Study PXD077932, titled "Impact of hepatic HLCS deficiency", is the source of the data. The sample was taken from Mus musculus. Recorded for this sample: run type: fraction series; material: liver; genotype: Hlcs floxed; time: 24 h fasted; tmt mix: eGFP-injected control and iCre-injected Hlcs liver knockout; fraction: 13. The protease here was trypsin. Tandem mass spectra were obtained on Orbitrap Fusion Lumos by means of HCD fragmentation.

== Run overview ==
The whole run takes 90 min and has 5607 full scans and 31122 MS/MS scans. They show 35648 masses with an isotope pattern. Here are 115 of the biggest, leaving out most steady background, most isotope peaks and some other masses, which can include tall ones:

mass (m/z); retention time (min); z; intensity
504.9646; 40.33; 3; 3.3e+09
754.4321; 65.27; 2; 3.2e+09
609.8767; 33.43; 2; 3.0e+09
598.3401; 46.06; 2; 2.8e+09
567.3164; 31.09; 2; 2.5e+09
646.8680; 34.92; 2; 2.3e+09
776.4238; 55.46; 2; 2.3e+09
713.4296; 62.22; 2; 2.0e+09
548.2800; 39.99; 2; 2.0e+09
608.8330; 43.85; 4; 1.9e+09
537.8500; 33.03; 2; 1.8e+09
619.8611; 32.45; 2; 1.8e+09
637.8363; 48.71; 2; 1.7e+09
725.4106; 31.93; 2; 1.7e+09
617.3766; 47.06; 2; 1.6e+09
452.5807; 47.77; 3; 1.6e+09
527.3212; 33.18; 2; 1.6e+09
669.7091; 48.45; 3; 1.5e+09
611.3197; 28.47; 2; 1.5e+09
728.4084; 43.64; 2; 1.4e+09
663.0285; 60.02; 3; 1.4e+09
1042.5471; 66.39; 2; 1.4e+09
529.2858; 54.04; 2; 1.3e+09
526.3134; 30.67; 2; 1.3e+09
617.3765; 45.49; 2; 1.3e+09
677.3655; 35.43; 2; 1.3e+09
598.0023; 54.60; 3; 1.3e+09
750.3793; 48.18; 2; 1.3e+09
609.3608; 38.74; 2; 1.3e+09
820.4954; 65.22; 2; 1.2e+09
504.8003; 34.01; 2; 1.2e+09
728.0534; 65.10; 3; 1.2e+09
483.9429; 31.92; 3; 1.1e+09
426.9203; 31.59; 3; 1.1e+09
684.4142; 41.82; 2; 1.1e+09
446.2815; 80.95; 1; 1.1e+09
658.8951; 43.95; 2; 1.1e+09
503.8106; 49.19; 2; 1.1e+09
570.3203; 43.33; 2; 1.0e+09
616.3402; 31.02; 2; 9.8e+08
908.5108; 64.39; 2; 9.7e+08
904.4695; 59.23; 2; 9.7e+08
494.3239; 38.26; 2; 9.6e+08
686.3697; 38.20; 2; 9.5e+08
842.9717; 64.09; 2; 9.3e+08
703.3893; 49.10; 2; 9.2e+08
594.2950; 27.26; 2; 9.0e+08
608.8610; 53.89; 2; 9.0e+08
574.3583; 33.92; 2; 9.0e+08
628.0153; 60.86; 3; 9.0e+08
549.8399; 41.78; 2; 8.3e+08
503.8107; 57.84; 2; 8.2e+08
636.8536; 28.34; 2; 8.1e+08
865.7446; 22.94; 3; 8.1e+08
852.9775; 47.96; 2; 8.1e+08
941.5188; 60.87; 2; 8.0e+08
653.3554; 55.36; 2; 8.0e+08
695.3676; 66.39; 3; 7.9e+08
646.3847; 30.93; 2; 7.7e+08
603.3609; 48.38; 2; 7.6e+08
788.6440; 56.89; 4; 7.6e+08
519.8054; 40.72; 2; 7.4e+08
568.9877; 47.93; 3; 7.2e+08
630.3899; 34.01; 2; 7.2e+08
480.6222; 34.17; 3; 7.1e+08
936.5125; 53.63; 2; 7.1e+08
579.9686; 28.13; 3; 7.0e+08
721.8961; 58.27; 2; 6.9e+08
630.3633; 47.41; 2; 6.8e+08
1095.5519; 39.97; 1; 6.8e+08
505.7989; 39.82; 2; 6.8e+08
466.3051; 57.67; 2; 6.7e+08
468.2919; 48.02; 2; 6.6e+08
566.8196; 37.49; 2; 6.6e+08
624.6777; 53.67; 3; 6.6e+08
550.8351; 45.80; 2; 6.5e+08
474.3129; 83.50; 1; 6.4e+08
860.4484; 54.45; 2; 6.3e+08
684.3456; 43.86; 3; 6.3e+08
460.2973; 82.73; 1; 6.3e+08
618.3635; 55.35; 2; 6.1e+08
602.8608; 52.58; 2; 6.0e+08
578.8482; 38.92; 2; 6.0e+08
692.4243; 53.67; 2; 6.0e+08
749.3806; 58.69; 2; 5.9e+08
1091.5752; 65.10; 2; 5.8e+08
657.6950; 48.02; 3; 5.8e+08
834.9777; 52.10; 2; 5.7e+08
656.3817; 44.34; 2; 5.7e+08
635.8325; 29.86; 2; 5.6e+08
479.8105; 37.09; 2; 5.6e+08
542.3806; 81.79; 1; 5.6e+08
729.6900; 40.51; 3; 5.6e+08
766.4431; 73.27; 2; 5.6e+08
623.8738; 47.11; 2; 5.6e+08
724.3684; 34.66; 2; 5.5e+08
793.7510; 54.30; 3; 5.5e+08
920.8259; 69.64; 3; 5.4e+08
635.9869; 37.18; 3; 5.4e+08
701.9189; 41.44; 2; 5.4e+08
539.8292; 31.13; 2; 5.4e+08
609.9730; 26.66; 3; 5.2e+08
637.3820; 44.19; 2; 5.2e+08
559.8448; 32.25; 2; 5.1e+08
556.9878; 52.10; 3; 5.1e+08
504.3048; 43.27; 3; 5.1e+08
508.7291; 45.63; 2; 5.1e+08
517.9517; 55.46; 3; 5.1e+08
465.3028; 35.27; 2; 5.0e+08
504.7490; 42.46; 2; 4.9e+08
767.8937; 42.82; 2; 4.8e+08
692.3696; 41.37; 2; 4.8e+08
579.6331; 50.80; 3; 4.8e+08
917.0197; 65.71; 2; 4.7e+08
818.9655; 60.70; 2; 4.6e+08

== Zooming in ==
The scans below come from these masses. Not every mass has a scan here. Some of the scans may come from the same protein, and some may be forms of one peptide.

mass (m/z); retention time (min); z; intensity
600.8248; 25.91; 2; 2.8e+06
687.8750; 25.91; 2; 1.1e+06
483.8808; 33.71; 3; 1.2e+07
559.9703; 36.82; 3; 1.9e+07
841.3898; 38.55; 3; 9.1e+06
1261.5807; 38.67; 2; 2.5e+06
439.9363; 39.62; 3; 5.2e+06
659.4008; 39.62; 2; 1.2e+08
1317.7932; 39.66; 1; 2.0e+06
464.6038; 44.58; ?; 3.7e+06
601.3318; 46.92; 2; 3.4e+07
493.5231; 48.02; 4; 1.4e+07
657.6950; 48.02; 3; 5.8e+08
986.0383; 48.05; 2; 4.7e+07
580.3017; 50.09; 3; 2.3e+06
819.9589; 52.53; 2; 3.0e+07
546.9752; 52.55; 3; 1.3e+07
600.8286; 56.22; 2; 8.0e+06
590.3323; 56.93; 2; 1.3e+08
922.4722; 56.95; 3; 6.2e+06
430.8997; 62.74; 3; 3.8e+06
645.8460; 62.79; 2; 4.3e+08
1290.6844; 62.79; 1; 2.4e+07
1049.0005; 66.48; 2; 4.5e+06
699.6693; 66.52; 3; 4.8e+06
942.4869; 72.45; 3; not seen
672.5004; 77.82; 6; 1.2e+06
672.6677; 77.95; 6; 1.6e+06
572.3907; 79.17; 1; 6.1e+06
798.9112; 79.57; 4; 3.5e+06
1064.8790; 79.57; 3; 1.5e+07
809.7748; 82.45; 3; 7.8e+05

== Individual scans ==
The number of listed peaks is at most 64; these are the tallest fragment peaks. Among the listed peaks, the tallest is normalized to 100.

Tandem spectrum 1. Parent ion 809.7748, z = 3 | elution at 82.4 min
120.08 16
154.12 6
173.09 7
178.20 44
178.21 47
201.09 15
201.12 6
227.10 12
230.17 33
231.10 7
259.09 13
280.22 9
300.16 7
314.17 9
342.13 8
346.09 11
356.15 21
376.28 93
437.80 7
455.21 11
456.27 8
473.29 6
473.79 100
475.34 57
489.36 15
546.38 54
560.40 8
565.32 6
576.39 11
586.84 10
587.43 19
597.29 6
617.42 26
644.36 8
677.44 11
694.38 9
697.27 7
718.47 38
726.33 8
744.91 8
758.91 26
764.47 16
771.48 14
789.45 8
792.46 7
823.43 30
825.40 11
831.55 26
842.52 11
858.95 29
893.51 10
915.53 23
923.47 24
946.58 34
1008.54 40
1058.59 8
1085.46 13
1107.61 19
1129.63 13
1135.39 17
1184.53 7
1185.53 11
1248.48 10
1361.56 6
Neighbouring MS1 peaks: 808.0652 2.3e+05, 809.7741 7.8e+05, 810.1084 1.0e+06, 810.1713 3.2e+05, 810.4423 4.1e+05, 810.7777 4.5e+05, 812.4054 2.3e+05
Proposed peptide: EETPEEVAAEVLAEVITAAVK(tmt) (90%)
From: A-kinase anchor protein 8 (Akap8, Q9DBR0)
Peak identities: 230.17 is intact tag, 231.10 is a2+, 259.09 is b2+, 300.16 is int EVA, 314.17 is int LAE, 342.13 is b3-H2O+, 356.15 is int PEE, 376.28 is y1+, 455.21 is int PEEV, 475.34 is y2+, 546.38 is y3+, 597.29 is int PEEVAA, 617.42 is y4+, 697.27 is b6-H2O+, 718.47 is y5+, 831.55 is y6+, 1085.46 is b10+, 1184.53 is b11+

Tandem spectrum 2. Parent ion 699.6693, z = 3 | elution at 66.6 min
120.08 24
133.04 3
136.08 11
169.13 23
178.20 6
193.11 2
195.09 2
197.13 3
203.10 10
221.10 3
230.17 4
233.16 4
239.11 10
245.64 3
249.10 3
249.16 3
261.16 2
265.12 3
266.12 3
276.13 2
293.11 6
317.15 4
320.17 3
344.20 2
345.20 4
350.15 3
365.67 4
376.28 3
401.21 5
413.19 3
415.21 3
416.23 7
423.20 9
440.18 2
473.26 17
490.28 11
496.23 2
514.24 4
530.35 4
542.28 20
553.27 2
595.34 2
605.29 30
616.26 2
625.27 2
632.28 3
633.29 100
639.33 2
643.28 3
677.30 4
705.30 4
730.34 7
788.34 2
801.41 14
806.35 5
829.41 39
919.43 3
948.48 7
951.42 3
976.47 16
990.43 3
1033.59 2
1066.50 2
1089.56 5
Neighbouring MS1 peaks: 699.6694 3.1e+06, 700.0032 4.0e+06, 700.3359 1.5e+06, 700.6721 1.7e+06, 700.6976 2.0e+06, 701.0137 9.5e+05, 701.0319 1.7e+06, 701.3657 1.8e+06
Proposed peptide: (tmt)-DAGC(cam)PVFLYEFQHTPS (98%)
From: Carboxylesterase 3A (Ces3a, Q63880) (or a close relative)
Peak identities: 120.08 is Imm-F, 133.04 is Imm-C(cam), 136.08 is Imm-Y, 169.13 is int PV-CO, 197.13 is int PV, 203.10 is y2+, 221.10 is int HT-H2O, 230.17 is intact tag, 233.16 is int FL-CO, 239.11 is int HT, 261.16 is int FL, 265.12 is int YE-CO, 266.12 is int QH, 276.13 is y5-H2O++, 293.11 is int YE, 344.20 is int PVF, 345.20 is b1+, 413.19 is int FQH, 416.23 is b2+, 423.20 is y4-H2O+, 440.18 is int YEF, 473.26 is b3+, 514.24 is int FQHT, 553.27 is int FLYE, 605.29 is a4+, 633.29 is b4+, 730.34 is b5+, 801.41 is a6+, 829.41 is b6+, 948.48 is a7+, 976.47 is b7+, 990.43 is y8-H2O+, 1089.56 is b8+

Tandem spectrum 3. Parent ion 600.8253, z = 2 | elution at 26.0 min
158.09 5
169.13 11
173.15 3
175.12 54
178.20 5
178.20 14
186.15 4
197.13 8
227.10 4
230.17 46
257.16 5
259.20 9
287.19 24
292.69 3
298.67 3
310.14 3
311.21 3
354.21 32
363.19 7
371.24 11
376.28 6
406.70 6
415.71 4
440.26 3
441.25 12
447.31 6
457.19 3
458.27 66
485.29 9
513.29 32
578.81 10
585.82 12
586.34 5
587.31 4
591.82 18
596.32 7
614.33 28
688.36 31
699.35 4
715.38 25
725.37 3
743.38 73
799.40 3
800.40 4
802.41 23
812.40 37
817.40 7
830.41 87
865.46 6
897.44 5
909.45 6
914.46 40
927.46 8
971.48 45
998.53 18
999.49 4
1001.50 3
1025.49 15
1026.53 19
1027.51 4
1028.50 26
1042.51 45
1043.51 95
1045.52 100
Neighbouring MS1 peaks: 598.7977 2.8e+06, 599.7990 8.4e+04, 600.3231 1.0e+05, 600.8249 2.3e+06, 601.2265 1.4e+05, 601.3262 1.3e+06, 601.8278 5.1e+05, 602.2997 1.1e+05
Proposed peptide: (tmt)-GPETESPVR (99%)
From: Peptidyl-prolyl cis-trans isomerase FKBP11 (Fkbp11, Q9D1M7)
Peak identities: 158.09 is y1-NH3+, 169.13 is int PV-CO, 175.12 is y1+, 197.13 is int PV, 227.10 is int PE, 230.17 is intact tag, 257.16 is y2-NH3+, 259.20 is a1+, 287.19 is b1+, 354.21 is y3-NH3+, 371.24 is y3+, 440.26 is y4-H2O+, 441.25 is y4-NH3+, 457.19 is int PETE, 458.27 is y4+, 485.29 is a3+, 513.29 is b3+, 586.34 is a4+, 587.31 is y5+, 591.82 is prec-H2O++, 596.32 is b4-H2O+, 614.33 is b4+, 688.36 is y6+, 715.38 is a5+, 725.37 is b5-H2O+, 743.38 is b5+, 799.40 is y7-H2O+, 802.41 is a6+, 812.40 is b6-H2O+, 817.40 is y7+, 830.41 is b6+, 909.45 is b7-H2O+, 914.46 is y8+, 927.46 is b7+, 998.53 is a8+, 1026.53 is b8+

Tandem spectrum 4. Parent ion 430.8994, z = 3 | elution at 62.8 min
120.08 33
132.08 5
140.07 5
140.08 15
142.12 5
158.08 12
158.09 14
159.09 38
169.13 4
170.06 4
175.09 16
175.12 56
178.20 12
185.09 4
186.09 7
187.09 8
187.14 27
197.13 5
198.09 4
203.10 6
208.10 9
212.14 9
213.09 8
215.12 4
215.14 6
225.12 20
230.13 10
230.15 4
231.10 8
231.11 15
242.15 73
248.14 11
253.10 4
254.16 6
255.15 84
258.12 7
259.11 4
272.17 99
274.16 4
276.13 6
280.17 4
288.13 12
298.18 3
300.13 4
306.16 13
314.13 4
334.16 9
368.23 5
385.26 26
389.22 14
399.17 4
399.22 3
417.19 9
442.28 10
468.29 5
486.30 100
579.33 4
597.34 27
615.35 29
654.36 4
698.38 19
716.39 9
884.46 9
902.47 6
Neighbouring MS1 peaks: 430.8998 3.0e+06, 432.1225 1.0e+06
Proposed peptide: LQFWTETLPR (99%)
From: Carboxylesterase 3A (Ces3a, Q63880) (or a close relative)
Peak identities: 120.08 is Imm-F, 158.09 is y1-NH3+, 159.09 is Imm-W, 175.12 is y1+, 187.14 is int TL-CO, 197.13 is int TL-H2O, 203.10 is int TE-CO, 213.09 is int TE-H2O, 215.14 is int TL, 225.12 is b2-NH3+, 231.10 is int TE, 242.15 is b2+, 248.14 is int QF-CO, 254.16 is y2-H2O+, 255.15 is y2-NH3+, 272.17 is y2+, 276.13 is int QF, 288.13 is int WT, 306.16 is int FW-CO, 334.16 is int FW, 368.23 is y3-NH3+, 385.26 is y3+, 389.22 is b3+, 468.29 is y4-H2O+, 486.30 is y4+, 597.34 is y5-H2O+, 615.35 is y5+, 698.38 is y6-H2O+, 716.39 is y6+, 884.46 is y7-H2O+, 902.47 is y7+

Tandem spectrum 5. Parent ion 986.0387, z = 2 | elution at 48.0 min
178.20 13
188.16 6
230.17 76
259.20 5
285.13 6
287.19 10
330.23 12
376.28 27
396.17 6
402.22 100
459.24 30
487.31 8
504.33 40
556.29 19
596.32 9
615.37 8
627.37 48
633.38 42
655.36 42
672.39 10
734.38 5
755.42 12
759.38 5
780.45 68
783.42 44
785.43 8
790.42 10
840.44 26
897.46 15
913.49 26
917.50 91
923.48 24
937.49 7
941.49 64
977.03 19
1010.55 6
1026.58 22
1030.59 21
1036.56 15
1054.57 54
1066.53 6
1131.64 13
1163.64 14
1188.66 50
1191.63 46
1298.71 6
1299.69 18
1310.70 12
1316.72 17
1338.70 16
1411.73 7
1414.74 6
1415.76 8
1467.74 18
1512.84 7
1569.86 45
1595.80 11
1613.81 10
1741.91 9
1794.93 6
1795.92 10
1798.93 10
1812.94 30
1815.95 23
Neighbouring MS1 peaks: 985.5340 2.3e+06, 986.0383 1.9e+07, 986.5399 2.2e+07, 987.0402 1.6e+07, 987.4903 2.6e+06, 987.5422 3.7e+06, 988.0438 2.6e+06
Proposed peptide: (tmt)-GDGPVQGTIHFEQK(tmt) (99%)
From: Superoxide dismutase [Cu-Zn] (Sod1, P08228)
Peak identities: 230.17 is intact tag, 259.20 is a1+, 285.13 is int HF, 287.19 is b1+, 376.28 is y1+, 402.22 is b2+, 459.24 is b3+, 487.31 is y2-NH3+, 504.33 is y2+, 556.29 is b4+, 596.32 is b10++, 615.37 is y3-H2O+, 627.37 is a5+, 633.38 is y3+, 655.36 is b5+, 734.38 is b12++, 755.42 is a6+, 780.45 is y4+, 783.42 is b6+, 785.43 is y12++, 840.44 is b7+, 913.49 is a8+, 917.50 is y5+, 923.48 is b8-H2O+, 941.49 is b8+, 977.03 is prec-H2O++, 1026.58 is a9+, 1030.59 is y6+, 1036.56 is b9-H2O+, 1054.57 is b9+, 1131.64 is y7+, 1163.64 is a10+, 1188.66 is y8+, 1191.63 is b10+, 1298.71 is y9-H2O+, 1299.69 is y9-NH3+, 1310.70 is a11+, 1316.72 is y9+, 1338.70 is b11+, 1467.74 is b12+, 1512.84 is y11+, 1569.86 is y12+, 1595.80 is b13+

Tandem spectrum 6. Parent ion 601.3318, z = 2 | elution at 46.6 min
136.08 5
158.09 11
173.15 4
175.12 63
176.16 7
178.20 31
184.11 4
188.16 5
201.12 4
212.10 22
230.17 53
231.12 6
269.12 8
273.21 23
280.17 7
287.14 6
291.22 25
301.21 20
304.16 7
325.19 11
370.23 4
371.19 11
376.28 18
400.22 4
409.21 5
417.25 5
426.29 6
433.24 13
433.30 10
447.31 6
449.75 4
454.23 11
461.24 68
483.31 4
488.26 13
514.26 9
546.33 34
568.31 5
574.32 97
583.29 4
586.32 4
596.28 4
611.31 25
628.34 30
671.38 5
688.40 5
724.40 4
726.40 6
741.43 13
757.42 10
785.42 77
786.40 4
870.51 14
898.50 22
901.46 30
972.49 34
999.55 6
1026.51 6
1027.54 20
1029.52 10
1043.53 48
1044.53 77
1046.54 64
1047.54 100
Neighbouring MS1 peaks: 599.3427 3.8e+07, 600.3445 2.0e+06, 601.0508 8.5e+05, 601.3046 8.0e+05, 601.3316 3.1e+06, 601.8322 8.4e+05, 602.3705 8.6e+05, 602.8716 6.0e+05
Proposed peptide: (tmt)-AC(cam)LPNLER (99%)
From: NADH-cytochrome b5 reductase 3 (Cyb5r3, Q9DCN2)
Peak identities: 158.09 is y1-NH3+, 175.12 is y1+, 184.11 is int PN-CO, 212.10 is int PN, 230.17 is intact tag, 273.21 is a1+, 287.14 is y2-NH3+, 301.21 is b1+, 304.16 is y2+, 325.19 is int LPN, 400.22 is y3-NH3+, 417.25 is y3+, 433.24 is a2+, 454.23 is int PNLE, 461.24 is b2+, 514.26 is y4-NH3+, 546.33 is a3+, 574.32 is b3+, 611.31 is y5-NH3+, 628.34 is y5+, 671.38 is b4+, 724.40 is y6-NH3+, 741.43 is y6+, 757.42 is a5+, 785.42 is b5+, 870.51 is a6+, 898.50 is b6+, 901.46 is y7+, 999.55 is a7+, 1027.54 is b7+

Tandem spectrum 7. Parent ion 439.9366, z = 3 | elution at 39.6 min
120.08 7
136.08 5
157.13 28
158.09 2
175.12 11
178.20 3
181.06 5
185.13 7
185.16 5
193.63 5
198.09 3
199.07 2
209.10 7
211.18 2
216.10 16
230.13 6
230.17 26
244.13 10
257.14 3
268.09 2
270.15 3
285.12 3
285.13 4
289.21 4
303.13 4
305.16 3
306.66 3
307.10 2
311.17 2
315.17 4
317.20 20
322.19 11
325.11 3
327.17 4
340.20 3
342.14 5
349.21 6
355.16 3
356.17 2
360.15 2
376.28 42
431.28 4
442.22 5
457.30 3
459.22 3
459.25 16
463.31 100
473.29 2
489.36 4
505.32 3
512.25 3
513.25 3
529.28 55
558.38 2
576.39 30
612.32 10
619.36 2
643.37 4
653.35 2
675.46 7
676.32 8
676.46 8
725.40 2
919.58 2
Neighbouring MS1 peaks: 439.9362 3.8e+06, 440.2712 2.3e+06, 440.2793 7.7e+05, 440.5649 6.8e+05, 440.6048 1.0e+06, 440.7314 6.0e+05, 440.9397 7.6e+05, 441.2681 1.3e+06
Proposed peptide: AISQSGVVISK(tmt) (99%)
From: Carboxylesterase 3A (Ces3a, Q63880)
Peak identities: 157.13 is a2+, 185.13 is b2+, 230.17 is intact tag, 244.13 is int SGV, 285.12 is int SQS-H2O, 303.13 is int SQS, 360.15 is int SQSG, 376.28 is y1+, 463.31 is y2+, 558.38 is y3-H2O+, 576.39 is y3+, 675.46 is y4+

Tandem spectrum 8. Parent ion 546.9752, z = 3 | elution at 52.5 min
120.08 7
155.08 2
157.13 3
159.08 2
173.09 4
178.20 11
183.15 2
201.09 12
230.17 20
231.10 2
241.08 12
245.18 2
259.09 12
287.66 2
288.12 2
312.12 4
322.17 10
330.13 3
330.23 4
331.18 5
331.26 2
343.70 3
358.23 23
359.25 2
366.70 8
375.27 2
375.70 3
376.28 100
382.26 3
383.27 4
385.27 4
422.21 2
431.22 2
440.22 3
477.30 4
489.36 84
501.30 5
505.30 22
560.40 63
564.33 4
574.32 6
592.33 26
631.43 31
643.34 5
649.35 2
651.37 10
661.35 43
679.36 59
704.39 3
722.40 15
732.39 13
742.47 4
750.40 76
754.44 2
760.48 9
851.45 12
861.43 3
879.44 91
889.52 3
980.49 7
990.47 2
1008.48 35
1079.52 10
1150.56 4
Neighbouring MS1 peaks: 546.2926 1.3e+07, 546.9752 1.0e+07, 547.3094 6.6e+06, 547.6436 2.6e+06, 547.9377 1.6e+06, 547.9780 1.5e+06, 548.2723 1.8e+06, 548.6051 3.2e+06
Proposed peptide: (tmt)-QFSSAEEAALK(tmt) (99%)
From: Methylcrotonoyl-CoA carboxylase beta chain, mitochondrial (Mccc2, Q3ULD5)
Peak identities: 120.08 is Imm-F, 159.08 is int SA, 173.09 is int AE-CO, 201.09 is int AE, 230.17 is intact tag, 231.10 is int EE-CO, 241.08 is int EE-H2O, 245.18 is y2++, 259.09 is int EE, 288.12 is int SAE, 312.12 is int AEE-H2O, 330.13 is int AEE, 330.23 is a1+, 358.23 is b1+, 359.25 is y1-NH3+, 376.28 is y1+, 477.30 is a2+, 489.36 is y2+, 505.30 is b2+, 560.40 is y3+, 564.33 is a3+, 574.32 is b3-H2O+, 592.33 is b3+, 631.43 is y4+, 651.37 is a4+, 661.35 is b4-H2O+, 679.36 is b4+, 722.40 is a5+, 732.39 is b5-H2O+, 742.47 is y5-H2O+, 750.40 is b5+, 760.48 is y5+, 851.45 is a6+, 861.43 is b6-H2O+, 879.44 is b6+, 889.52 is y6+, 980.49 is a7+, 990.47 is b7-H2O+, 1008.48 is b7+, 1079.52 is b8+, 1150.56 is b9+

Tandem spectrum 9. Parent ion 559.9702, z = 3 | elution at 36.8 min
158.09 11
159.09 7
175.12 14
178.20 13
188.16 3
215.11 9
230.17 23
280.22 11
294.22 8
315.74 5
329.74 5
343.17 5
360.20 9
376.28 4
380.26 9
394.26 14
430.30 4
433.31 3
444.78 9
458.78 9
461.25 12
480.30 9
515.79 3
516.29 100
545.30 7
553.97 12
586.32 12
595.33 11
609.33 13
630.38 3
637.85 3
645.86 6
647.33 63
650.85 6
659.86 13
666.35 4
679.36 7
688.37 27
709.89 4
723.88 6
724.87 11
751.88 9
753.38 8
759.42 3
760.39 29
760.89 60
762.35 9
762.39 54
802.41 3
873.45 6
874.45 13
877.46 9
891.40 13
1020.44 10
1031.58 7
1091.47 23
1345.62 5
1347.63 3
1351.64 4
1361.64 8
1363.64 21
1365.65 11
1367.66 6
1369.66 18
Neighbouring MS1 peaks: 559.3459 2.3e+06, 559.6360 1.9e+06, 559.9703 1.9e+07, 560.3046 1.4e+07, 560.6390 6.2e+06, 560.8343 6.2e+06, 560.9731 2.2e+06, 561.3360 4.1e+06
Proposed peptide: (tmt)-K(tmt)AEEDWTGAGR (99%)
From: Cytochrome P450 4V2 (Cyp4v2, Q9DBW0)
Peak identities: 158.09 is y1-NH3+, 159.09 is Imm-W, 175.12 is y1+, 215.11 is y2-NH3+, 230.17 is intact tag, 294.22 is b1++, 329.74 is b2++, 343.17 is y4-NH3+, 360.20 is y4+, 394.26 is b3++, 458.78 is b4++, 461.25 is y5+, 516.29 is b5++, 553.97 is prec-H2O+++, 609.33 is b6++, 647.33 is y6+, 650.85 is b7-H2O++, 659.86 is b7++, 679.36 is b8-H2O++, 688.37 is b8++, 723.88 is b9++, 762.35 is y7+, 891.40 is y8+, 1020.44 is y9+, 1031.58 is b5+, 1091.47 is y10+

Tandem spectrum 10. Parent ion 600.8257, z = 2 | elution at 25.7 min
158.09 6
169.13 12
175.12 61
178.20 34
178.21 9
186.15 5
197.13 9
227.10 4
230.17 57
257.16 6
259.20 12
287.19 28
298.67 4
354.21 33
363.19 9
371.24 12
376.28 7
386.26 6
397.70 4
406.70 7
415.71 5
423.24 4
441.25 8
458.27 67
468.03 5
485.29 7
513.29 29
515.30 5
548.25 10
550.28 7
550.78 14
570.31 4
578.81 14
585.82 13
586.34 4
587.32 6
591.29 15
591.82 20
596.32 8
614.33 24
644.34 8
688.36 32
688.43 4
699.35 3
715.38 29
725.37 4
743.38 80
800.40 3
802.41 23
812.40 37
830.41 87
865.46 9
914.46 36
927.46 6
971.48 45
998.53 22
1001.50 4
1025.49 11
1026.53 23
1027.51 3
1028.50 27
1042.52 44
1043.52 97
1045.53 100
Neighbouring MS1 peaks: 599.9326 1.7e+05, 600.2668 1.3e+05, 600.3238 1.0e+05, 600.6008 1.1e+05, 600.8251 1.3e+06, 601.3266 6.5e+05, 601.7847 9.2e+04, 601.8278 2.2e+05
Same precursor as scan 3 and at about the same time. The peaks in common include scan 3's b7+, b8+, y1+, y3+, y4+, y5+, y6+ and y8+.
Proposed peptide: (tmt)-GPETESPVR (99%)
From: Peptidyl-prolyl cis-trans isomerase FKBP11 (Fkbp11, Q9D1M7)
Peak identities: 158.09 is y1-NH3+, 169.13 is int PV-CO, 175.12 is y1+, 197.13 is int PV, 227.10 is int PE, 230.17 is intact tag, 257.16 is y2-NH3+, 259.20 is a1+, 287.19 is b1+, 354.21 is y3-NH3+, 371.24 is y3+, 441.25 is y4-NH3+, 458.27 is y4+, 485.29 is a3+, 513.29 is b3+, 586.34 is a4+, 587.32 is y5+, 591.82 is prec-H2O++, 596.32 is b4-H2O+, 614.33 is b4+, 688.36 is y6+, 715.38 is a5+, 725.37 is b5-H2O+, 743.38 is b5+, 802.41 is a6+, 812.40 is b6-H2O+, 830.41 is b6+, 914.46 is y8+, 927.46 is b7+, 998.53 is a8+, 1026.53 is b8+

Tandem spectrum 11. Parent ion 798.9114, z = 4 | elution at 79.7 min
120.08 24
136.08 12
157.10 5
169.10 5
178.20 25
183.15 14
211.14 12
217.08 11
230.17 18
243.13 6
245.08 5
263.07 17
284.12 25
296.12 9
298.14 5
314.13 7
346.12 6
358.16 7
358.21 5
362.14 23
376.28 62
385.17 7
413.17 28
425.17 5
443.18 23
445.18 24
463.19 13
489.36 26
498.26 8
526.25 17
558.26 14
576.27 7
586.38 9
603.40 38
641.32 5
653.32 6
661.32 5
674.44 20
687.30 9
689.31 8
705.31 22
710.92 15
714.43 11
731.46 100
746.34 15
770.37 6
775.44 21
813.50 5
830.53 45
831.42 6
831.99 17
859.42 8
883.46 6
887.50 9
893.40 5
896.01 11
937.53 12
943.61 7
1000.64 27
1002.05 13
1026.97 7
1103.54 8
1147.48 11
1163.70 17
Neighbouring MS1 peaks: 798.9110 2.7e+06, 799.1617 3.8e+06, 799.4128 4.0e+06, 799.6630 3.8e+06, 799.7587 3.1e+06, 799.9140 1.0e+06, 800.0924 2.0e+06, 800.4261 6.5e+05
Proposed peptide: M(ox)DVTIEPSEEPLFPADELYGIVGANLK(tmt) (99%)
From: Methylcrotonoyl-CoA carboxylase beta chain, mitochondrial (Mccc2, Q3ULD5)
Peak identities: 120.08 is Imm-F, 136.08 is Imm-Y, 157.10 is int VG, 169.10 is int PA, 183.15 is int PL-CO, 211.14 is int PL, 217.08 is int SE, 230.17 is intact tag, 243.13 is int IE, 245.08 is int DE, 263.07 is b2+, 284.12 is int PAD, 296.12 is int EPS-H2O, 298.14 is b3-CH4SO+, 314.13 is int EPS, 346.12 is int SEE, 358.16 is int DEL, 358.21 is int PLF, 362.14 is b3+, 376.28 is y1+, 413.17 is int PADE, 443.18 is int EPSE, 445.18 is b4-H2O+, 463.19 is b4+, 489.36 is y2+, 526.25 is int PADEL, 558.26 is b5-H2O+, 576.27 is b5+, 586.38 is y3-NH3+, 603.40 is y3+, 641.32 is b6-CH4SO+, 653.32 is int PSEEPL, 674.44 is y4+, 687.30 is b6-H2O+, 689.31 is int PADELY, 705.31 is b6+, 714.43 is y5-NH3+, 731.46 is y5+, 813.50 is y6-NH3+, 830.53 is y6+, 943.61 is y7+, 1000.64 is y8+, 1147.48 is b10+, 1163.70 is y9+

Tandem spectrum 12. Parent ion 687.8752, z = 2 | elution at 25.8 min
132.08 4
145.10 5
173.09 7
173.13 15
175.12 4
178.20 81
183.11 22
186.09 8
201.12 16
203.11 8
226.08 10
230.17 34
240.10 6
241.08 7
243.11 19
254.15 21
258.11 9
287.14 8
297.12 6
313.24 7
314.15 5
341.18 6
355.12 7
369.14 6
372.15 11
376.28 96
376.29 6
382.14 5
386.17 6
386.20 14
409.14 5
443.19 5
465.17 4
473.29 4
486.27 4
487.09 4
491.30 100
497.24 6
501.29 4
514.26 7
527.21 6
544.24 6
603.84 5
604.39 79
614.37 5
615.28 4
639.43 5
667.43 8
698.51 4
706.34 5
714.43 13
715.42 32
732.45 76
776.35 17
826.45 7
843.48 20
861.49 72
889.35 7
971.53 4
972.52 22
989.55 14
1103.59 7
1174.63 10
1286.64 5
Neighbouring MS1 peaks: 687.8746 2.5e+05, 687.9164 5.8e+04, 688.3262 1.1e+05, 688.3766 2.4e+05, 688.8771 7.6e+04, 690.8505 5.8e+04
Proposed peptide: VTANQEQIDK(tmt) (99%)
From: X-ray repair cross-complementing protein 6 (Xrcc6, P23475)
Peak identities: 145.10 is int TA-CO, 173.09 is int TA, 173.13 is a2+, 183.11 is b2-H2O+, 186.09 is int AN, 201.12 is b2+, 230.17 is intact tag, 240.10 is int QE-H2O, 243.11 is int NQ, 254.15 is b3-H2O+, 258.11 is int QE, 287.14 is int TAN, 314.15 is int ANQ, 372.15 is int NQE, 376.28 is y1+, 386.17 is int QEQ, 386.20 is b4+, 443.19 is int ANQE, 473.29 is y2-H2O+, 486.27 is y6-H2O++, 491.30 is y2+, 497.24 is b5-NH3+, 514.26 is b5+, 604.39 is y3+, 714.43 is y4-H2O+, 715.42 is y4-NH3+, 732.45 is y4+, 843.48 is y5-H2O+, 861.49 is y5+, 971.53 is y6-H2O+, 972.52 is y6-NH3+, 989.55 is y6+, 1103.59 is y7+, 1174.63 is y8+

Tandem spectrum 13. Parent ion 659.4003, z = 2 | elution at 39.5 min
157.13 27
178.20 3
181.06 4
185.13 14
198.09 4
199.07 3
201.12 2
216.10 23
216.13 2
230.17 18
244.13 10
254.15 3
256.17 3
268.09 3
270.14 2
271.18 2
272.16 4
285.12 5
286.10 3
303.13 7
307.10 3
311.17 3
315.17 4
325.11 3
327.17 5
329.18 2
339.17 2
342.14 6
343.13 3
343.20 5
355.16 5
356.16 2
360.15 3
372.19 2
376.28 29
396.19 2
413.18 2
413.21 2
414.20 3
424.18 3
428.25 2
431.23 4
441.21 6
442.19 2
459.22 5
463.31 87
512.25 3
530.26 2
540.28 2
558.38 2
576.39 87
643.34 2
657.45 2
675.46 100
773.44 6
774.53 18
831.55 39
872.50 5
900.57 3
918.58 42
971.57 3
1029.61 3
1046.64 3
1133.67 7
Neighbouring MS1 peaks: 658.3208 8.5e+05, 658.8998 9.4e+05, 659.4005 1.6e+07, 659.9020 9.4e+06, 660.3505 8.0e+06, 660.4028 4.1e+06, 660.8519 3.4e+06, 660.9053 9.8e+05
The same neutral mass as scan 7, in a different charge state and at about the same time. Recurring here: that scan's b2+, y1+, y2+, y3+ and y4+.
Proposed peptide: AISQSGVVISK(tmt) (99%)
From: Carboxylesterase 3A (Ces3a, Q63880)
Peak identities: 157.13 is a2+, 185.13 is b2+, 198.09 is int SQ-H2O, 201.12 is int IS, 216.10 is int SQ, 230.17 is intact tag, 244.13 is int SGV, 254.15 is b3-H2O+, 256.17 is int GVV, 272.16 is b3+, 285.12 is int SQS-H2O, 303.13 is int SQS, 311.17 is int ISQ-H2O, 329.18 is int ISQ, 343.20 is int SGVV, 360.15 is int SQSG, 372.19 is int QSGV, 376.28 is y1+, 463.31 is y2+, 558.38 is y3-H2O+, 576.39 is y3+, 643.34 is b7+, 657.45 is y4-H2O+, 675.46 is y4+, 774.53 is y5+, 831.55 is y6+, 900.57 is y7-H2O+, 918.58 is y7+, 1029.61 is y8-NH3+, 1046.64 is y8+, 1133.67 is y9+

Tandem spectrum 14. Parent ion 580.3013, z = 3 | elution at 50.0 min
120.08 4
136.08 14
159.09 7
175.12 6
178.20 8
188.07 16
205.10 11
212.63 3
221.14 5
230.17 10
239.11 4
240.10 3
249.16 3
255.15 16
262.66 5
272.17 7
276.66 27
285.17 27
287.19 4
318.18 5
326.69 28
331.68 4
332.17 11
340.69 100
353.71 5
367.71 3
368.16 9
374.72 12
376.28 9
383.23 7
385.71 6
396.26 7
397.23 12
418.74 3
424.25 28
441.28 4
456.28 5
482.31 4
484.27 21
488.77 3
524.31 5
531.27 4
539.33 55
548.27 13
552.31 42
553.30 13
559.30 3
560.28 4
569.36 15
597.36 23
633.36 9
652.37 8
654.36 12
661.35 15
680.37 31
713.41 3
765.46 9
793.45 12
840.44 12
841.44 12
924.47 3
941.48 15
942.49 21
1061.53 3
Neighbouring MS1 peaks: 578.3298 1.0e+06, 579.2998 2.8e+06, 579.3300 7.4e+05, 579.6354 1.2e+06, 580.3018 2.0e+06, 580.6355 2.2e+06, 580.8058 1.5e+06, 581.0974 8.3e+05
Proposed peptide: (tmt)-M(ox)GNLHTWDGPLPR (99%)
From: Alpha-N-acetylglucosaminidase (Naglu, O88325)
Peak identities: 159.09 is Imm-W, 175.12 is y1+, 230.17 is intact tag, 255.15 is y2-NH3+, 272.17 is y2+, 482.31 is y4+, 484.27 is b3-CH4SO+, 539.33 is y5+, 548.27 is b3+, 597.36 is b4-CH4SO+, 633.36 is a4+, 654.36 is y6+, 661.35 is b4+, 840.44 is y7+, 841.44 is y7+ isotope, 941.48 is y8+

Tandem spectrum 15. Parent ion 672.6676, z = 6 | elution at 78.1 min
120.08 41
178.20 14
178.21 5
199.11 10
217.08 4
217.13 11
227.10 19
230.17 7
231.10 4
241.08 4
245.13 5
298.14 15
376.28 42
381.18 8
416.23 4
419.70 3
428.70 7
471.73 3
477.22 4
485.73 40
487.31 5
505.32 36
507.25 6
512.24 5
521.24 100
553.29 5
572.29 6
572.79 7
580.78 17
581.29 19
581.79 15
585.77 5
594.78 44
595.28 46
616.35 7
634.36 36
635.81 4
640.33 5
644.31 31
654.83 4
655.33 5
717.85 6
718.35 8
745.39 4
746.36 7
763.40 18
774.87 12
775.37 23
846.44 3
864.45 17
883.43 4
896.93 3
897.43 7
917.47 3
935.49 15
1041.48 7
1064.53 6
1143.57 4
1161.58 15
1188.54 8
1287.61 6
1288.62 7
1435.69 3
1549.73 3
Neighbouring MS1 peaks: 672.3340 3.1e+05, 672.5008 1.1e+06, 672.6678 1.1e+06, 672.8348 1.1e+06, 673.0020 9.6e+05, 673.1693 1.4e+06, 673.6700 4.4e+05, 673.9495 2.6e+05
Proposed peptide: (tmt)-ADHSSENAFVFGGPFLTDESSLLAFPEATEEEK(tmt) via the M+1 peak (99%)
From: Carboxylesterase 3A (Ces3a, Q63880)
Peak identities: 120.08 is Imm-F, 199.11 is int PE-CO, 217.08 is int SE, 217.13 is int PF-CO, 227.10 is int PE, 230.17 is intact tag, 231.10 is int TE, 245.13 is int PF, 298.14 is int PEA, 376.28 is y1+, 416.23 is b2+, 419.70 is b6-H2O++, 428.70 is b6++, 485.73 is b7++, 487.31 is y2-H2O+, 505.32 is y2+, 512.24 is b8-H2O++, 521.24 is b8++, 553.29 is b3+, 572.29 is y8-H2O++, 572.79 is y8-H2O++ isotope, 585.77 is b9-H2O++, 594.78 is b9++, 595.28 is b9++ isotope, 616.35 is y3-H2O+, 634.36 is y3+, 640.33 is b4+, 644.31 is b10++, 654.83 is y9++, 655.33 is y9++ isotope, 717.85 is b11++, 718.35 is b11++ isotope, 745.39 is y4-H2O+, 746.36 is b12++, 763.40 is y4+, 774.87 is b13++, 775.37 is b13++ isotope, 846.44 is y5-H2O+, 864.45 is y5+, 896.93 is b15++, 897.43 is b15++ isotope, 917.47 is y6-H2O+, 935.49 is y6+, 1041.48 is b8+, 1064.53 is y7+, 1143.57 is y8-H2O+, 1161.58 is y8+, 1188.54 is b9+, 1287.61 is b10+, 1288.62 is b10+ isotope

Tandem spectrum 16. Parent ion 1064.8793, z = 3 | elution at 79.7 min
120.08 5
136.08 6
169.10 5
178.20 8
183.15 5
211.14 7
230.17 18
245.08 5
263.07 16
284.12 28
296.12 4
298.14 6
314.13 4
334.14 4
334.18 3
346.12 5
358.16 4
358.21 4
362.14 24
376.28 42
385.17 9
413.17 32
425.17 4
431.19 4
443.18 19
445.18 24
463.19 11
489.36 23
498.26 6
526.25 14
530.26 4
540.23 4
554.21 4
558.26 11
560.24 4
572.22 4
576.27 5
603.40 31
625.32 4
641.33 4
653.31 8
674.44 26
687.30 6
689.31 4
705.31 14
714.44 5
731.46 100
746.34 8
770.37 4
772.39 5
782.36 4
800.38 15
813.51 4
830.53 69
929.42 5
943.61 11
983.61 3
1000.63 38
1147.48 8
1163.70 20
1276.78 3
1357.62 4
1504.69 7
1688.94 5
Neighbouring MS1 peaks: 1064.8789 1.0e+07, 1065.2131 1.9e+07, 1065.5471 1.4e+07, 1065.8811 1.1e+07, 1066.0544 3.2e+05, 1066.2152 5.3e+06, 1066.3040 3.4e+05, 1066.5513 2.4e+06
The same neutral mass as scan 11, at another charge and at about the same time. Recurring here: scan 11's y2+, y3+, y4+, y5+, y6+, y7+, y8+ and y9+.
Proposed peptide: M(ox)DVTIEPSEEPLFPADELYGIVGANLK(tmt) (99%)
From: Methylcrotonoyl-CoA carboxylase beta chain, mitochondrial (Mccc2, Q3ULD5)
Peak identities: 120.08 is Imm-F, 136.08 is Imm-Y, 169.10 is int PA, 183.15 is int PL-CO, 211.14 is int PL, 230.17 is intact tag, 245.08 is int DE, 263.07 is b2+, 284.12 is int PAD, 296.12 is int EPS-H2O, 298.14 is b3-CH4SO+, 314.13 is int EPS, 334.14 is a3+, 334.18 is int LYG, 346.12 is int SEE, 358.16 is int DEL, 358.21 is int PLF, 362.14 is b3+, 376.28 is y1+, 413.17 is int PADE, 431.19 is int FPAD, 443.18 is int EPSE, 445.18 is b4-H2O+, 463.19 is b4+, 489.36 is y2+, 526.25 is int PADEL, 540.23 is int PSEEP, 558.26 is b5-H2O+, 576.27 is b5+, 603.40 is y3+, 641.33 is int PLFPAD, 653.31 is int PSEEPL, 674.44 is y4+, 687.30 is b6-H2O+, 689.31 is int PADELY, 705.31 is b6+, 714.44 is y5-NH3+, 731.46 is y5+, 813.51 is y6-NH3+, 830.53 is y6+, 943.61 is y7+, 983.61 is y8-NH3+, 1000.63 is y8+, 1147.48 is b10+, 1163.70 is y9+, 1276.78 is y10+, 1357.62 is b12+, 1504.69 is b13+, 1688.94 is y14+

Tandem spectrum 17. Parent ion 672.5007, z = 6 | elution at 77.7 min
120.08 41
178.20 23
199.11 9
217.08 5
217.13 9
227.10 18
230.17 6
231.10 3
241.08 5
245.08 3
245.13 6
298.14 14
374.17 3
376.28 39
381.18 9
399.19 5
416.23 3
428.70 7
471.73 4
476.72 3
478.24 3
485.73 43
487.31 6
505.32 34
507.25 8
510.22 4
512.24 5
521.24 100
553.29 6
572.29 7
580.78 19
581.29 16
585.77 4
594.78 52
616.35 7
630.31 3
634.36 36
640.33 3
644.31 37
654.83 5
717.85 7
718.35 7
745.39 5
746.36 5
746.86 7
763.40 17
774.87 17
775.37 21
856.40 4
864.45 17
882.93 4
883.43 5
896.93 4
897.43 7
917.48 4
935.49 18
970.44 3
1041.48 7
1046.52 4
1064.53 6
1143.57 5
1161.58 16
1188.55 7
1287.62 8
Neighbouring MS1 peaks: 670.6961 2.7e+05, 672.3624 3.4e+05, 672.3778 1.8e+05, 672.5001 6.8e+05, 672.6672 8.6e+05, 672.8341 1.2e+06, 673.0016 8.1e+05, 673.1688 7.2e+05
Proposed peptide: (tmt)-ADHSSENAFVFGGPFLTDESSLLAFPEATEEEK(tmt) (99%)
From: Carboxylesterase 3A (Ces3a, Q63880)
Peak identities: 120.08 is Imm-F, 199.11 is int PE-CO, 217.08 is int SE, 217.13 is int PF-CO, 227.10 is int PE, 230.17 is intact tag, 231.10 is int TE, 245.08 is int DE, 245.13 is int PF, 298.14 is int PEA, 374.17 is int FPE, 376.28 is y1+, 399.19 is int PEAT, 416.23 is b2+, 428.70 is b6++, 476.72 is b7-H2O++, 485.73 is b7++, 487.31 is y2-H2O+, 505.32 is y2+, 512.24 is b8-H2O++, 521.24 is b8++, 553.29 is b3+, 572.29 is y8-H2O++, 581.29 is y8++, 585.77 is b9-H2O++, 594.78 is b9++, 616.35 is y3-H2O+, 634.36 is y3+, 640.33 is b4+, 644.31 is b10++, 654.83 is y9++, 717.85 is b11++, 718.35 is b11++ isotope, 745.39 is y4-H2O+, 746.36 is b12++, 746.86 is b12++ isotope, 763.40 is y4+, 774.87 is b13++, 775.37 is b13++ isotope, 856.40 is b6+, 864.45 is y5+, 896.93 is b15++, 897.43 is b15++ isotope, 917.48 is y6-H2O+, 935.49 is y6+, 970.44 is b7+, 1041.48 is b8+, 1046.52 is y7-H2O+, 1064.53 is y7+, 1143.57 is y8-H2O+, 1161.58 is y8+, 1188.55 is b9+, 1287.62 is b10+

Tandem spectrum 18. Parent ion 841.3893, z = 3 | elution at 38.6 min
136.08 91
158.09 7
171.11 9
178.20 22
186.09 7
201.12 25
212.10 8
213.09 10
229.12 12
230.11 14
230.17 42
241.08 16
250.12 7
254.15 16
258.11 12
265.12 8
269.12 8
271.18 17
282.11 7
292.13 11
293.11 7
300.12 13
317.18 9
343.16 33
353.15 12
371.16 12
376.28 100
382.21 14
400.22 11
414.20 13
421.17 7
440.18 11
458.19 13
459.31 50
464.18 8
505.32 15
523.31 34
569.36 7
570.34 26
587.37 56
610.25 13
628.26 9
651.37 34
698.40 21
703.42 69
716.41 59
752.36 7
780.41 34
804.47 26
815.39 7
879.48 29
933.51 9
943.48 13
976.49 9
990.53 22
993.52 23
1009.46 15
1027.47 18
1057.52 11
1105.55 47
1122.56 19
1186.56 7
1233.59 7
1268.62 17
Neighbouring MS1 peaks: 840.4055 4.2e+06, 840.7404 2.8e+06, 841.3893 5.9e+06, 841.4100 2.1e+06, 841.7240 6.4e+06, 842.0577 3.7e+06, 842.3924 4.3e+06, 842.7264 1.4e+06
Proposed peptide: LGTQPDSASSTYQENYEQM(ox)K(tmt) (90%)
From: Methylcrotonoyl-CoA carboxylase beta chain, mitochondrial (Mccc2, Q3ULD5)
Peak identities: 136.08 is Imm-Y, 171.11 is b2+, 230.17 is intact tag, 254.15 is b3-H2O+, 282.11 is int PDS-H2O, 300.12 is int PDS, 371.16 is int PDSA, 376.28 is y1+, 382.21 is b4-H2O+, 400.22 is b4+, 421.17 is int YQE, 458.19 is int PDSAS, 459.31 is y2-CH4SO+, 523.31 is y2+, 587.37 is y3-CH4SO+, 651.37 is y3+, 716.41 is y4-CH4SO+, 752.36 is b8-H2O+, 780.41 is y4+, 879.48 is y5-CH4SO+, 943.48 is y5+, 993.52 is y6-CH4SO+, 1027.47 is b11-H2O+, 1057.52 is y6+, 1122.56 is y7-CH4SO+, 1186.56 is y7+

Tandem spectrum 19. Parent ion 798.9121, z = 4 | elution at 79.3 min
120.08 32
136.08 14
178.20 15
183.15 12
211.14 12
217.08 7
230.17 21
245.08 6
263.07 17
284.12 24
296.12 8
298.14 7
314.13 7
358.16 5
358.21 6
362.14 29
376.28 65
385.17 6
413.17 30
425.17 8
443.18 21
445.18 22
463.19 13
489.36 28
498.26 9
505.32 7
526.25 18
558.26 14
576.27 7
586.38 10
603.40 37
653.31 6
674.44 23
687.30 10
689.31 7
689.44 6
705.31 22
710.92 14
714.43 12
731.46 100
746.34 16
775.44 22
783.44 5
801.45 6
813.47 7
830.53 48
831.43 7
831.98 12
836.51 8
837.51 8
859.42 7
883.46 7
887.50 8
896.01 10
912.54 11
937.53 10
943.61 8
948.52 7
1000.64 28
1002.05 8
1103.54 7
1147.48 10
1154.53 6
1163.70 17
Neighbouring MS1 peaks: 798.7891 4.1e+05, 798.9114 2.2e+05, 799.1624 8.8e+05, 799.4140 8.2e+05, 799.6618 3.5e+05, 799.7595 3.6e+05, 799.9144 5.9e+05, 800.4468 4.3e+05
Same precursor as scan 11 and at about the same time. Recurring here: scan 11's y2+, y3+, y4+, y5+, y6+, y7+, y8+ and y9+.
Proposed peptide: M(ox)DVTIEPSEEPLFPADELYGIVGANLK(tmt) (99%)
From: Methylcrotonoyl-CoA carboxylase beta chain, mitochondrial (Mccc2, Q3ULD5)
Peak identities: 120.08 is Imm-F, 136.08 is Imm-Y, 183.15 is int PL-CO, 211.14 is int PL, 217.08 is int SE, 230.17 is intact tag, 245.08 is int DE, 263.07 is b2+, 284.12 is int PAD, 296.12 is int EPS-H2O, 298.14 is b3-CH4SO+, 314.13 is int EPS, 358.16 is int DEL, 358.21 is int PLF, 362.14 is b3+, 376.28 is y1+, 413.17 is int PADE, 443.18 is int EPSE, 445.18 is b4-H2O+, 463.19 is b4+, 489.36 is y2+, 526.25 is int PADEL, 558.26 is b5-H2O+, 576.27 is b5+, 586.38 is y3-NH3+, 603.40 is y3+, 653.31 is int PSEEPL, 674.44 is y4+, 687.30 is b6-H2O+, 689.31 is int PADELY, 705.31 is b6+, 714.43 is y5-NH3+, 731.46 is y5+, 830.53 is y6+, 943.61 is y7+, 1000.64 is y8+, 1147.48 is b10+, 1163.70 is y9+

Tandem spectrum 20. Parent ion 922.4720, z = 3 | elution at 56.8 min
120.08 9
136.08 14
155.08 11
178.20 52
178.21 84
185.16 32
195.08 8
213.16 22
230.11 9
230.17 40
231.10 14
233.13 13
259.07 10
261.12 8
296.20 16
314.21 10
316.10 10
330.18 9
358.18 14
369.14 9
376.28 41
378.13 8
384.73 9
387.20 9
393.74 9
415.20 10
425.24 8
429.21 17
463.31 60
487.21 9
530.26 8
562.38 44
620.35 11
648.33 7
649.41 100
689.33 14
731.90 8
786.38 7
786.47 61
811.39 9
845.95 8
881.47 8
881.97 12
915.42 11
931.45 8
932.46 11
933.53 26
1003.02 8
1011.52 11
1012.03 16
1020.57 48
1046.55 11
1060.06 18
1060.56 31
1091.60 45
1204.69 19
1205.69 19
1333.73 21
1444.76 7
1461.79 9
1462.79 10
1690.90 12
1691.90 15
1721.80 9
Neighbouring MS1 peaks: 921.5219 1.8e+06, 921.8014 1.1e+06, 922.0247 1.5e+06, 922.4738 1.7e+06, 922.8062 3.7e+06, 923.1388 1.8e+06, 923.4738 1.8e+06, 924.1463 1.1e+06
Proposed peptide: VLTEM(ox)GPPYATQQELASFHSVSK(tmt) (99%)
From: Alanine aminotransferase 1 (Gpt, Q8QZR5)
Peak identities: 120.08 is Imm-F, 136.08 is Imm-Y, 155.08 is int GP, 185.16 is a2+, 213.16 is b2+, 230.11 is int TQ, 230.17 is intact tag, 231.10 is int TE, 233.13 is int PY-CO, 261.12 is int PY, 296.20 is b3-H2O+, 314.21 is b3+, 358.18 is int PPY, 376.28 is y1+, 378.13 is int TEM(ox), 384.73 is y5-H2O++, 393.74 is y5++, 415.20 is int GPPY, 425.24 is b4-H2O+, 429.21 is int PPYA, 463.31 is y2+, 487.21 is int TQQE, 530.26 is int PPYAT, 562.38 is y3+, 649.41 is y4+, 689.33 is int PYATQQ, 786.47 is y5+, 845.95 is y13++, 881.47 is y14++, 881.97 is y14++ isotope, 933.53 is y6+, 1003.02 is y16-NH3++, 1011.52 is y16++, 1012.03 is y16++ isotope, 1020.57 is y7+, 1060.06 is y17++, 1060.56 is y17++ isotope, 1091.60 is y8+, 1204.69 is y9+, 1205.69 is y9+ isotope, 1333.73 is y10+, 1444.76 is y11-NH3+, 1461.79 is y11+, 1462.79 is y11+ isotope, 1690.90 is y13+, 1691.90 is y13+ isotope

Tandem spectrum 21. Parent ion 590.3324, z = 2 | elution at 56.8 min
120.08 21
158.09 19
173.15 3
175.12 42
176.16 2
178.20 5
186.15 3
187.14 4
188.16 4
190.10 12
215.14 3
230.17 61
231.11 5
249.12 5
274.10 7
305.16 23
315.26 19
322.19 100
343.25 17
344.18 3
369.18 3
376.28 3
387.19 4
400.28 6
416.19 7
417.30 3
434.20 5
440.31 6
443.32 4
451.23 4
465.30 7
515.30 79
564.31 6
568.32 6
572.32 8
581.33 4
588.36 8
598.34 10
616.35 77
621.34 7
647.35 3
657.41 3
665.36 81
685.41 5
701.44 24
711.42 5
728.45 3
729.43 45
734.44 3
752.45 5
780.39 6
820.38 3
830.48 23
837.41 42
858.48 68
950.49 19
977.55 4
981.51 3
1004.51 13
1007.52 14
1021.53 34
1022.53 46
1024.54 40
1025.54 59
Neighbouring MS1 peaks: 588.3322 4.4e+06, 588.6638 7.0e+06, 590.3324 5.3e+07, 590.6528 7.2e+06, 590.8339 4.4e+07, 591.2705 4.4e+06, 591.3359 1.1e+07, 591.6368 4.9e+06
Proposed peptide: (tmt)-IGDTIEFR (99%)
From: NADH-cytochrome b5 reductase 3 (Cyb5r3, Q9DCN2)
Peak identities: 120.08 is Imm-F, 158.09 is y1-NH3+, 175.12 is y1+, 187.14 is int TI-CO, 215.14 is int TI, 230.17 is intact tag, 274.10 is int GDT, 305.16 is y2-NH3+, 315.26 is a1+, 322.19 is y2+, 343.25 is b1+, 344.18 is int TIE, 387.19 is int GDTI, 400.28 is b2+, 434.20 is y3-NH3+, 451.23 is y3+, 515.30 is b3+, 564.31 is y4+, 581.33 is prec-H2O++, 588.36 is a4+, 598.34 is b4-H2O+, 616.35 is b4+, 647.35 is y5-H2O+, 665.36 is y5+, 701.44 is a5+, 711.42 is b5-H2O+, 729.43 is b5+, 780.39 is y6+, 820.38 is y7-NH3+, 830.48 is a6+, 837.41 is y7+, 858.48 is b6+

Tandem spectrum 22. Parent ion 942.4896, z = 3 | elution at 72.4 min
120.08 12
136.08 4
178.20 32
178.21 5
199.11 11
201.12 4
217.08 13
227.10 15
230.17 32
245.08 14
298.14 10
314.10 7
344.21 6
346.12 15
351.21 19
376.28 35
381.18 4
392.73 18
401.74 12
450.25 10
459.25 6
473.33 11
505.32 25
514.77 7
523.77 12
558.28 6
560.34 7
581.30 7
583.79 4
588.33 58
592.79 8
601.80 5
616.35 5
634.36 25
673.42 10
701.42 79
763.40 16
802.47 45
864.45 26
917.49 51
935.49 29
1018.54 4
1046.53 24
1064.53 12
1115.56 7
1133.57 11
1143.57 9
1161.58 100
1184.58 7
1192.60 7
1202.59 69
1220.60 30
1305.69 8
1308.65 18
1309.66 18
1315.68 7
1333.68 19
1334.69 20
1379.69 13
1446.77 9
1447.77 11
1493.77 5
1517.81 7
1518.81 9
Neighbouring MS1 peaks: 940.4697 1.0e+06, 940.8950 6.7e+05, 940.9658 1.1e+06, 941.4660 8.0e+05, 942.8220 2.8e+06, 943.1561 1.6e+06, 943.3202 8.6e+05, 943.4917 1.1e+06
Compared with scan 17, this peptide measures about 1204.51 Da lighter. Recurring here: that scan's y2+, y3+, y4+, y5+, y6+, y7+, y8+ and y8++.
Proposed peptide: (tmt)-GGPFLTDESSLLAFPEATEEEK(tmt) (99%)
From: Carboxylesterase 3A (Ces3a, Q63880) (or a close relative)
Peak identities: 120.08 is Imm-F, 199.11 is int PE-CO, 201.12 is int SL, 217.08 is int TD, 227.10 is int PE, 230.17 is intact tag, 245.08 is int DE, 298.14 is int PEA, 344.21 is b2+, 346.12 is int TDE, 376.28 is y1+, 505.32 is y2+, 560.34 is a4+, 581.30 is y8++, 588.33 is b4+, 616.35 is y3-H2O+, 634.36 is y3+, 673.42 is a5+, 701.42 is b5+, 763.40 is y4+, 802.47 is b6+, 864.45 is y5+, 917.49 is b7+, 935.49 is y6+, 1018.54 is a8+, 1046.53 is b8+, 1064.53 is y7+, 1115.56 is b9-H2O+, 1133.57 is b9+, 1143.57 is y8-H2O+, 1161.58 is y8+, 1184.58 is y19-NH3++, 1192.60 is a10+, 1202.59 is b10-H2O+, 1220.60 is b10+, 1305.69 is a11+, 1308.65 is y9+, 1309.66 is y9+ isotope, 1315.68 is b11-H2O+, 1333.68 is b11+, 1334.69 is b11+ isotope, 1379.69 is y10+, 1446.77 is b12+, 1447.77 is b12+ isotope, 1517.81 is b13+, 1518.81 is b13+ isotope

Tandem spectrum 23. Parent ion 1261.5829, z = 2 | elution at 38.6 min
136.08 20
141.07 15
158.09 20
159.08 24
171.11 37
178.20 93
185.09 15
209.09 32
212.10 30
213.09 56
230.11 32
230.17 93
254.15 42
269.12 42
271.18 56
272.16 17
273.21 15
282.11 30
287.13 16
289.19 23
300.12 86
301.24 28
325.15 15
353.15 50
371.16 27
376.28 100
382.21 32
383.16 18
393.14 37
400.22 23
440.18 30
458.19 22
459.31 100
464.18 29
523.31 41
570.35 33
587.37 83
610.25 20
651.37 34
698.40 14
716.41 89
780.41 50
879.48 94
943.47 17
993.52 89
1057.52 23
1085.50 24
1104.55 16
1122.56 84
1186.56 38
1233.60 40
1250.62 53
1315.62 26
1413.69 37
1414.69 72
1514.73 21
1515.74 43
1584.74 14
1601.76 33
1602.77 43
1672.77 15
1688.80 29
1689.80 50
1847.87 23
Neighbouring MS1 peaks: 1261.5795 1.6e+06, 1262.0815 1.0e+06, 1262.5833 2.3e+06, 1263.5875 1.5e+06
The same neutral mass as scan 18, in a different charge state and at about the same time. Recurring here: scan 18's b4+, y1+, y2+, y3+, y4+, y5+, y6+ and y7+.
Proposed peptide: LGTQPDSASSTYQENYEQM(ox)K(tmt) (99%)
From: Methylcrotonoyl-CoA carboxylase beta chain, mitochondrial (Mccc2, Q3ULD5)
Peak identities: 136.08 is Imm-Y, 171.11 is b2+, 230.17 is intact tag, 254.15 is b3-H2O+, 272.16 is b3+, 376.28 is y1+, 382.21 is b4-H2O+, 400.22 is b4+, 459.31 is y2-CH4SO+, 523.31 is y2+, 587.37 is y3-CH4SO+, 651.37 is y3+, 716.41 is y4-CH4SO+, 780.41 is y4+, 879.48 is y5-CH4SO+, 943.47 is y5+, 993.52 is y6-CH4SO+, 1057.52 is y6+, 1122.56 is y7-CH4SO+, 1186.56 is y7+, 1250.62 is y8-CH4SO+, 1413.69 is y9-CH4SO+, 1514.73 is y10-CH4SO+, 1601.76 is y11-CH4SO+, 1602.77 is y11-CH4SO+ isotope, 1688.80 is y12-CH4SO+, 1689.80 is y12-CH4SO+ isotope

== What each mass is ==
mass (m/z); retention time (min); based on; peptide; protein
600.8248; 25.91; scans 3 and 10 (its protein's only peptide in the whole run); (tmt)-GPETESPVR; Fkbp11 (rests on one peptide)
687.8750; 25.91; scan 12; VTANQEQIDK(tmt); Xrcc6
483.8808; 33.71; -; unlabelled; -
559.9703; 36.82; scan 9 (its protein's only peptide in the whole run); (tmt)-K(tmt)AEEDWTGAGR; Cyp4v2 (rests on one peptide)
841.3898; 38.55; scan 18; LGTQPDSASSTYQENYEQM(ox)K(tmt); Mccc2
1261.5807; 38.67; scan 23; LGTQPDSASSTYQENYEQM(ox)K(tmt); Mccc2
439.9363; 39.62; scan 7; AISQSGVVISK(tmt); Ces3a
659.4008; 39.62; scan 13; AISQSGVVISK(tmt); Ces3a
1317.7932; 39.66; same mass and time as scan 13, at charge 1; AISQSGVVISK(tmt); Ces3a
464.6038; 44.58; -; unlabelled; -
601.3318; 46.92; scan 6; (tmt)-AC(cam)LPNLER; Cyb5r3
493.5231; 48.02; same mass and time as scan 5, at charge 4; (tmt)-GDGPVQGTIHFEQK(tmt); Sod1
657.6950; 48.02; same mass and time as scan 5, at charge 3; (tmt)-GDGPVQGTIHFEQK(tmt); Sod1
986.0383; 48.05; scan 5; (tmt)-GDGPVQGTIHFEQK(tmt); Sod1
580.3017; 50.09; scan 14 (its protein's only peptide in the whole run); (tmt)-M(ox)GNLHTWDGPLPR; Naglu (rests on one peptide)
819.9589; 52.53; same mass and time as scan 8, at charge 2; (tmt)-QFSSAEEAALK(tmt); Mccc2
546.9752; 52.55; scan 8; (tmt)-QFSSAEEAALK(tmt); Mccc2
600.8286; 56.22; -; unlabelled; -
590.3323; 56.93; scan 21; (tmt)-IGDTIEFR; Cyb5r3
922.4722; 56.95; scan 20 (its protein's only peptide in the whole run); VLTEM(ox)GPPYATQQELASFHSVSK(tmt); Gpt (rests on one peptide)
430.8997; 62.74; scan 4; LQFWTETLPR; Ces3a (or a close relative)
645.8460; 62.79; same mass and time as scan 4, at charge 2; LQFWTETLPR; Ces3a (or a close relative)
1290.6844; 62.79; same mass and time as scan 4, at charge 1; LQFWTETLPR; Ces3a (or a close relative)
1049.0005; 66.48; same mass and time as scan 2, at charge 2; (tmt)-DAGC(cam)PVFLYEFQHTPS; Ces3a (or a close relative)
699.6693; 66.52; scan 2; (tmt)-DAGC(cam)PVFLYEFQHTPS; Ces3a (or a close relative)
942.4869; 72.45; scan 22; (tmt)-GGPFLTDESSLLAFPEATEEEK(tmt); Ces3a (or a close relative)
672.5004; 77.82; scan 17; (tmt)-ADHSSENAFVFGGPFLTDESSLLAFPEATEEEK(tmt); Ces3a
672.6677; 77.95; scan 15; (tmt)-ADHSSENAFVFGGPFLTDESSLLAFPEATEEEK(tmt) via the M+1 peak; Ces3a
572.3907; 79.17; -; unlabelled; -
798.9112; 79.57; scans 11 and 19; M(ox)DVTIEPSEEPLFPADELYGIVGANLK(tmt); Mccc2
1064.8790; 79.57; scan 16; M(ox)DVTIEPSEEPLFPADELYGIVGANLK(tmt); Mccc2
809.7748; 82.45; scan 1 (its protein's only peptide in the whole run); EETPEEVAAEVLAEVITAAVK(tmt); Akap8 (rests on one peptide)

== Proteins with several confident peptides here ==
- Scans 2, 4, 7, 13, 15, 17 and 22: 5 peptides of Carboxylesterase 3A (Ces3a, Q63880). These scans cover residues 254-264, 431-446, 458-490 and 544-553 of its 571 residues. 3 of the peptides could also come from a close relative.
- Scans 6 and 21: 2 peptides of NADH-cytochrome b5 reductase 3 (Cyb5r3, Q9DCN2). These scans cover residues 136-143 and 283-290 of its 301 residues.
- Scans 8, 11, 16, 18, 19 and 23: 3 peptides of Methylcrotonoyl-CoA carboxylase beta chain, mitochondrial (Mccc2, Q3ULD5). These scans cover residues 31-50, 300-326 and 496-506 of its 563 residues.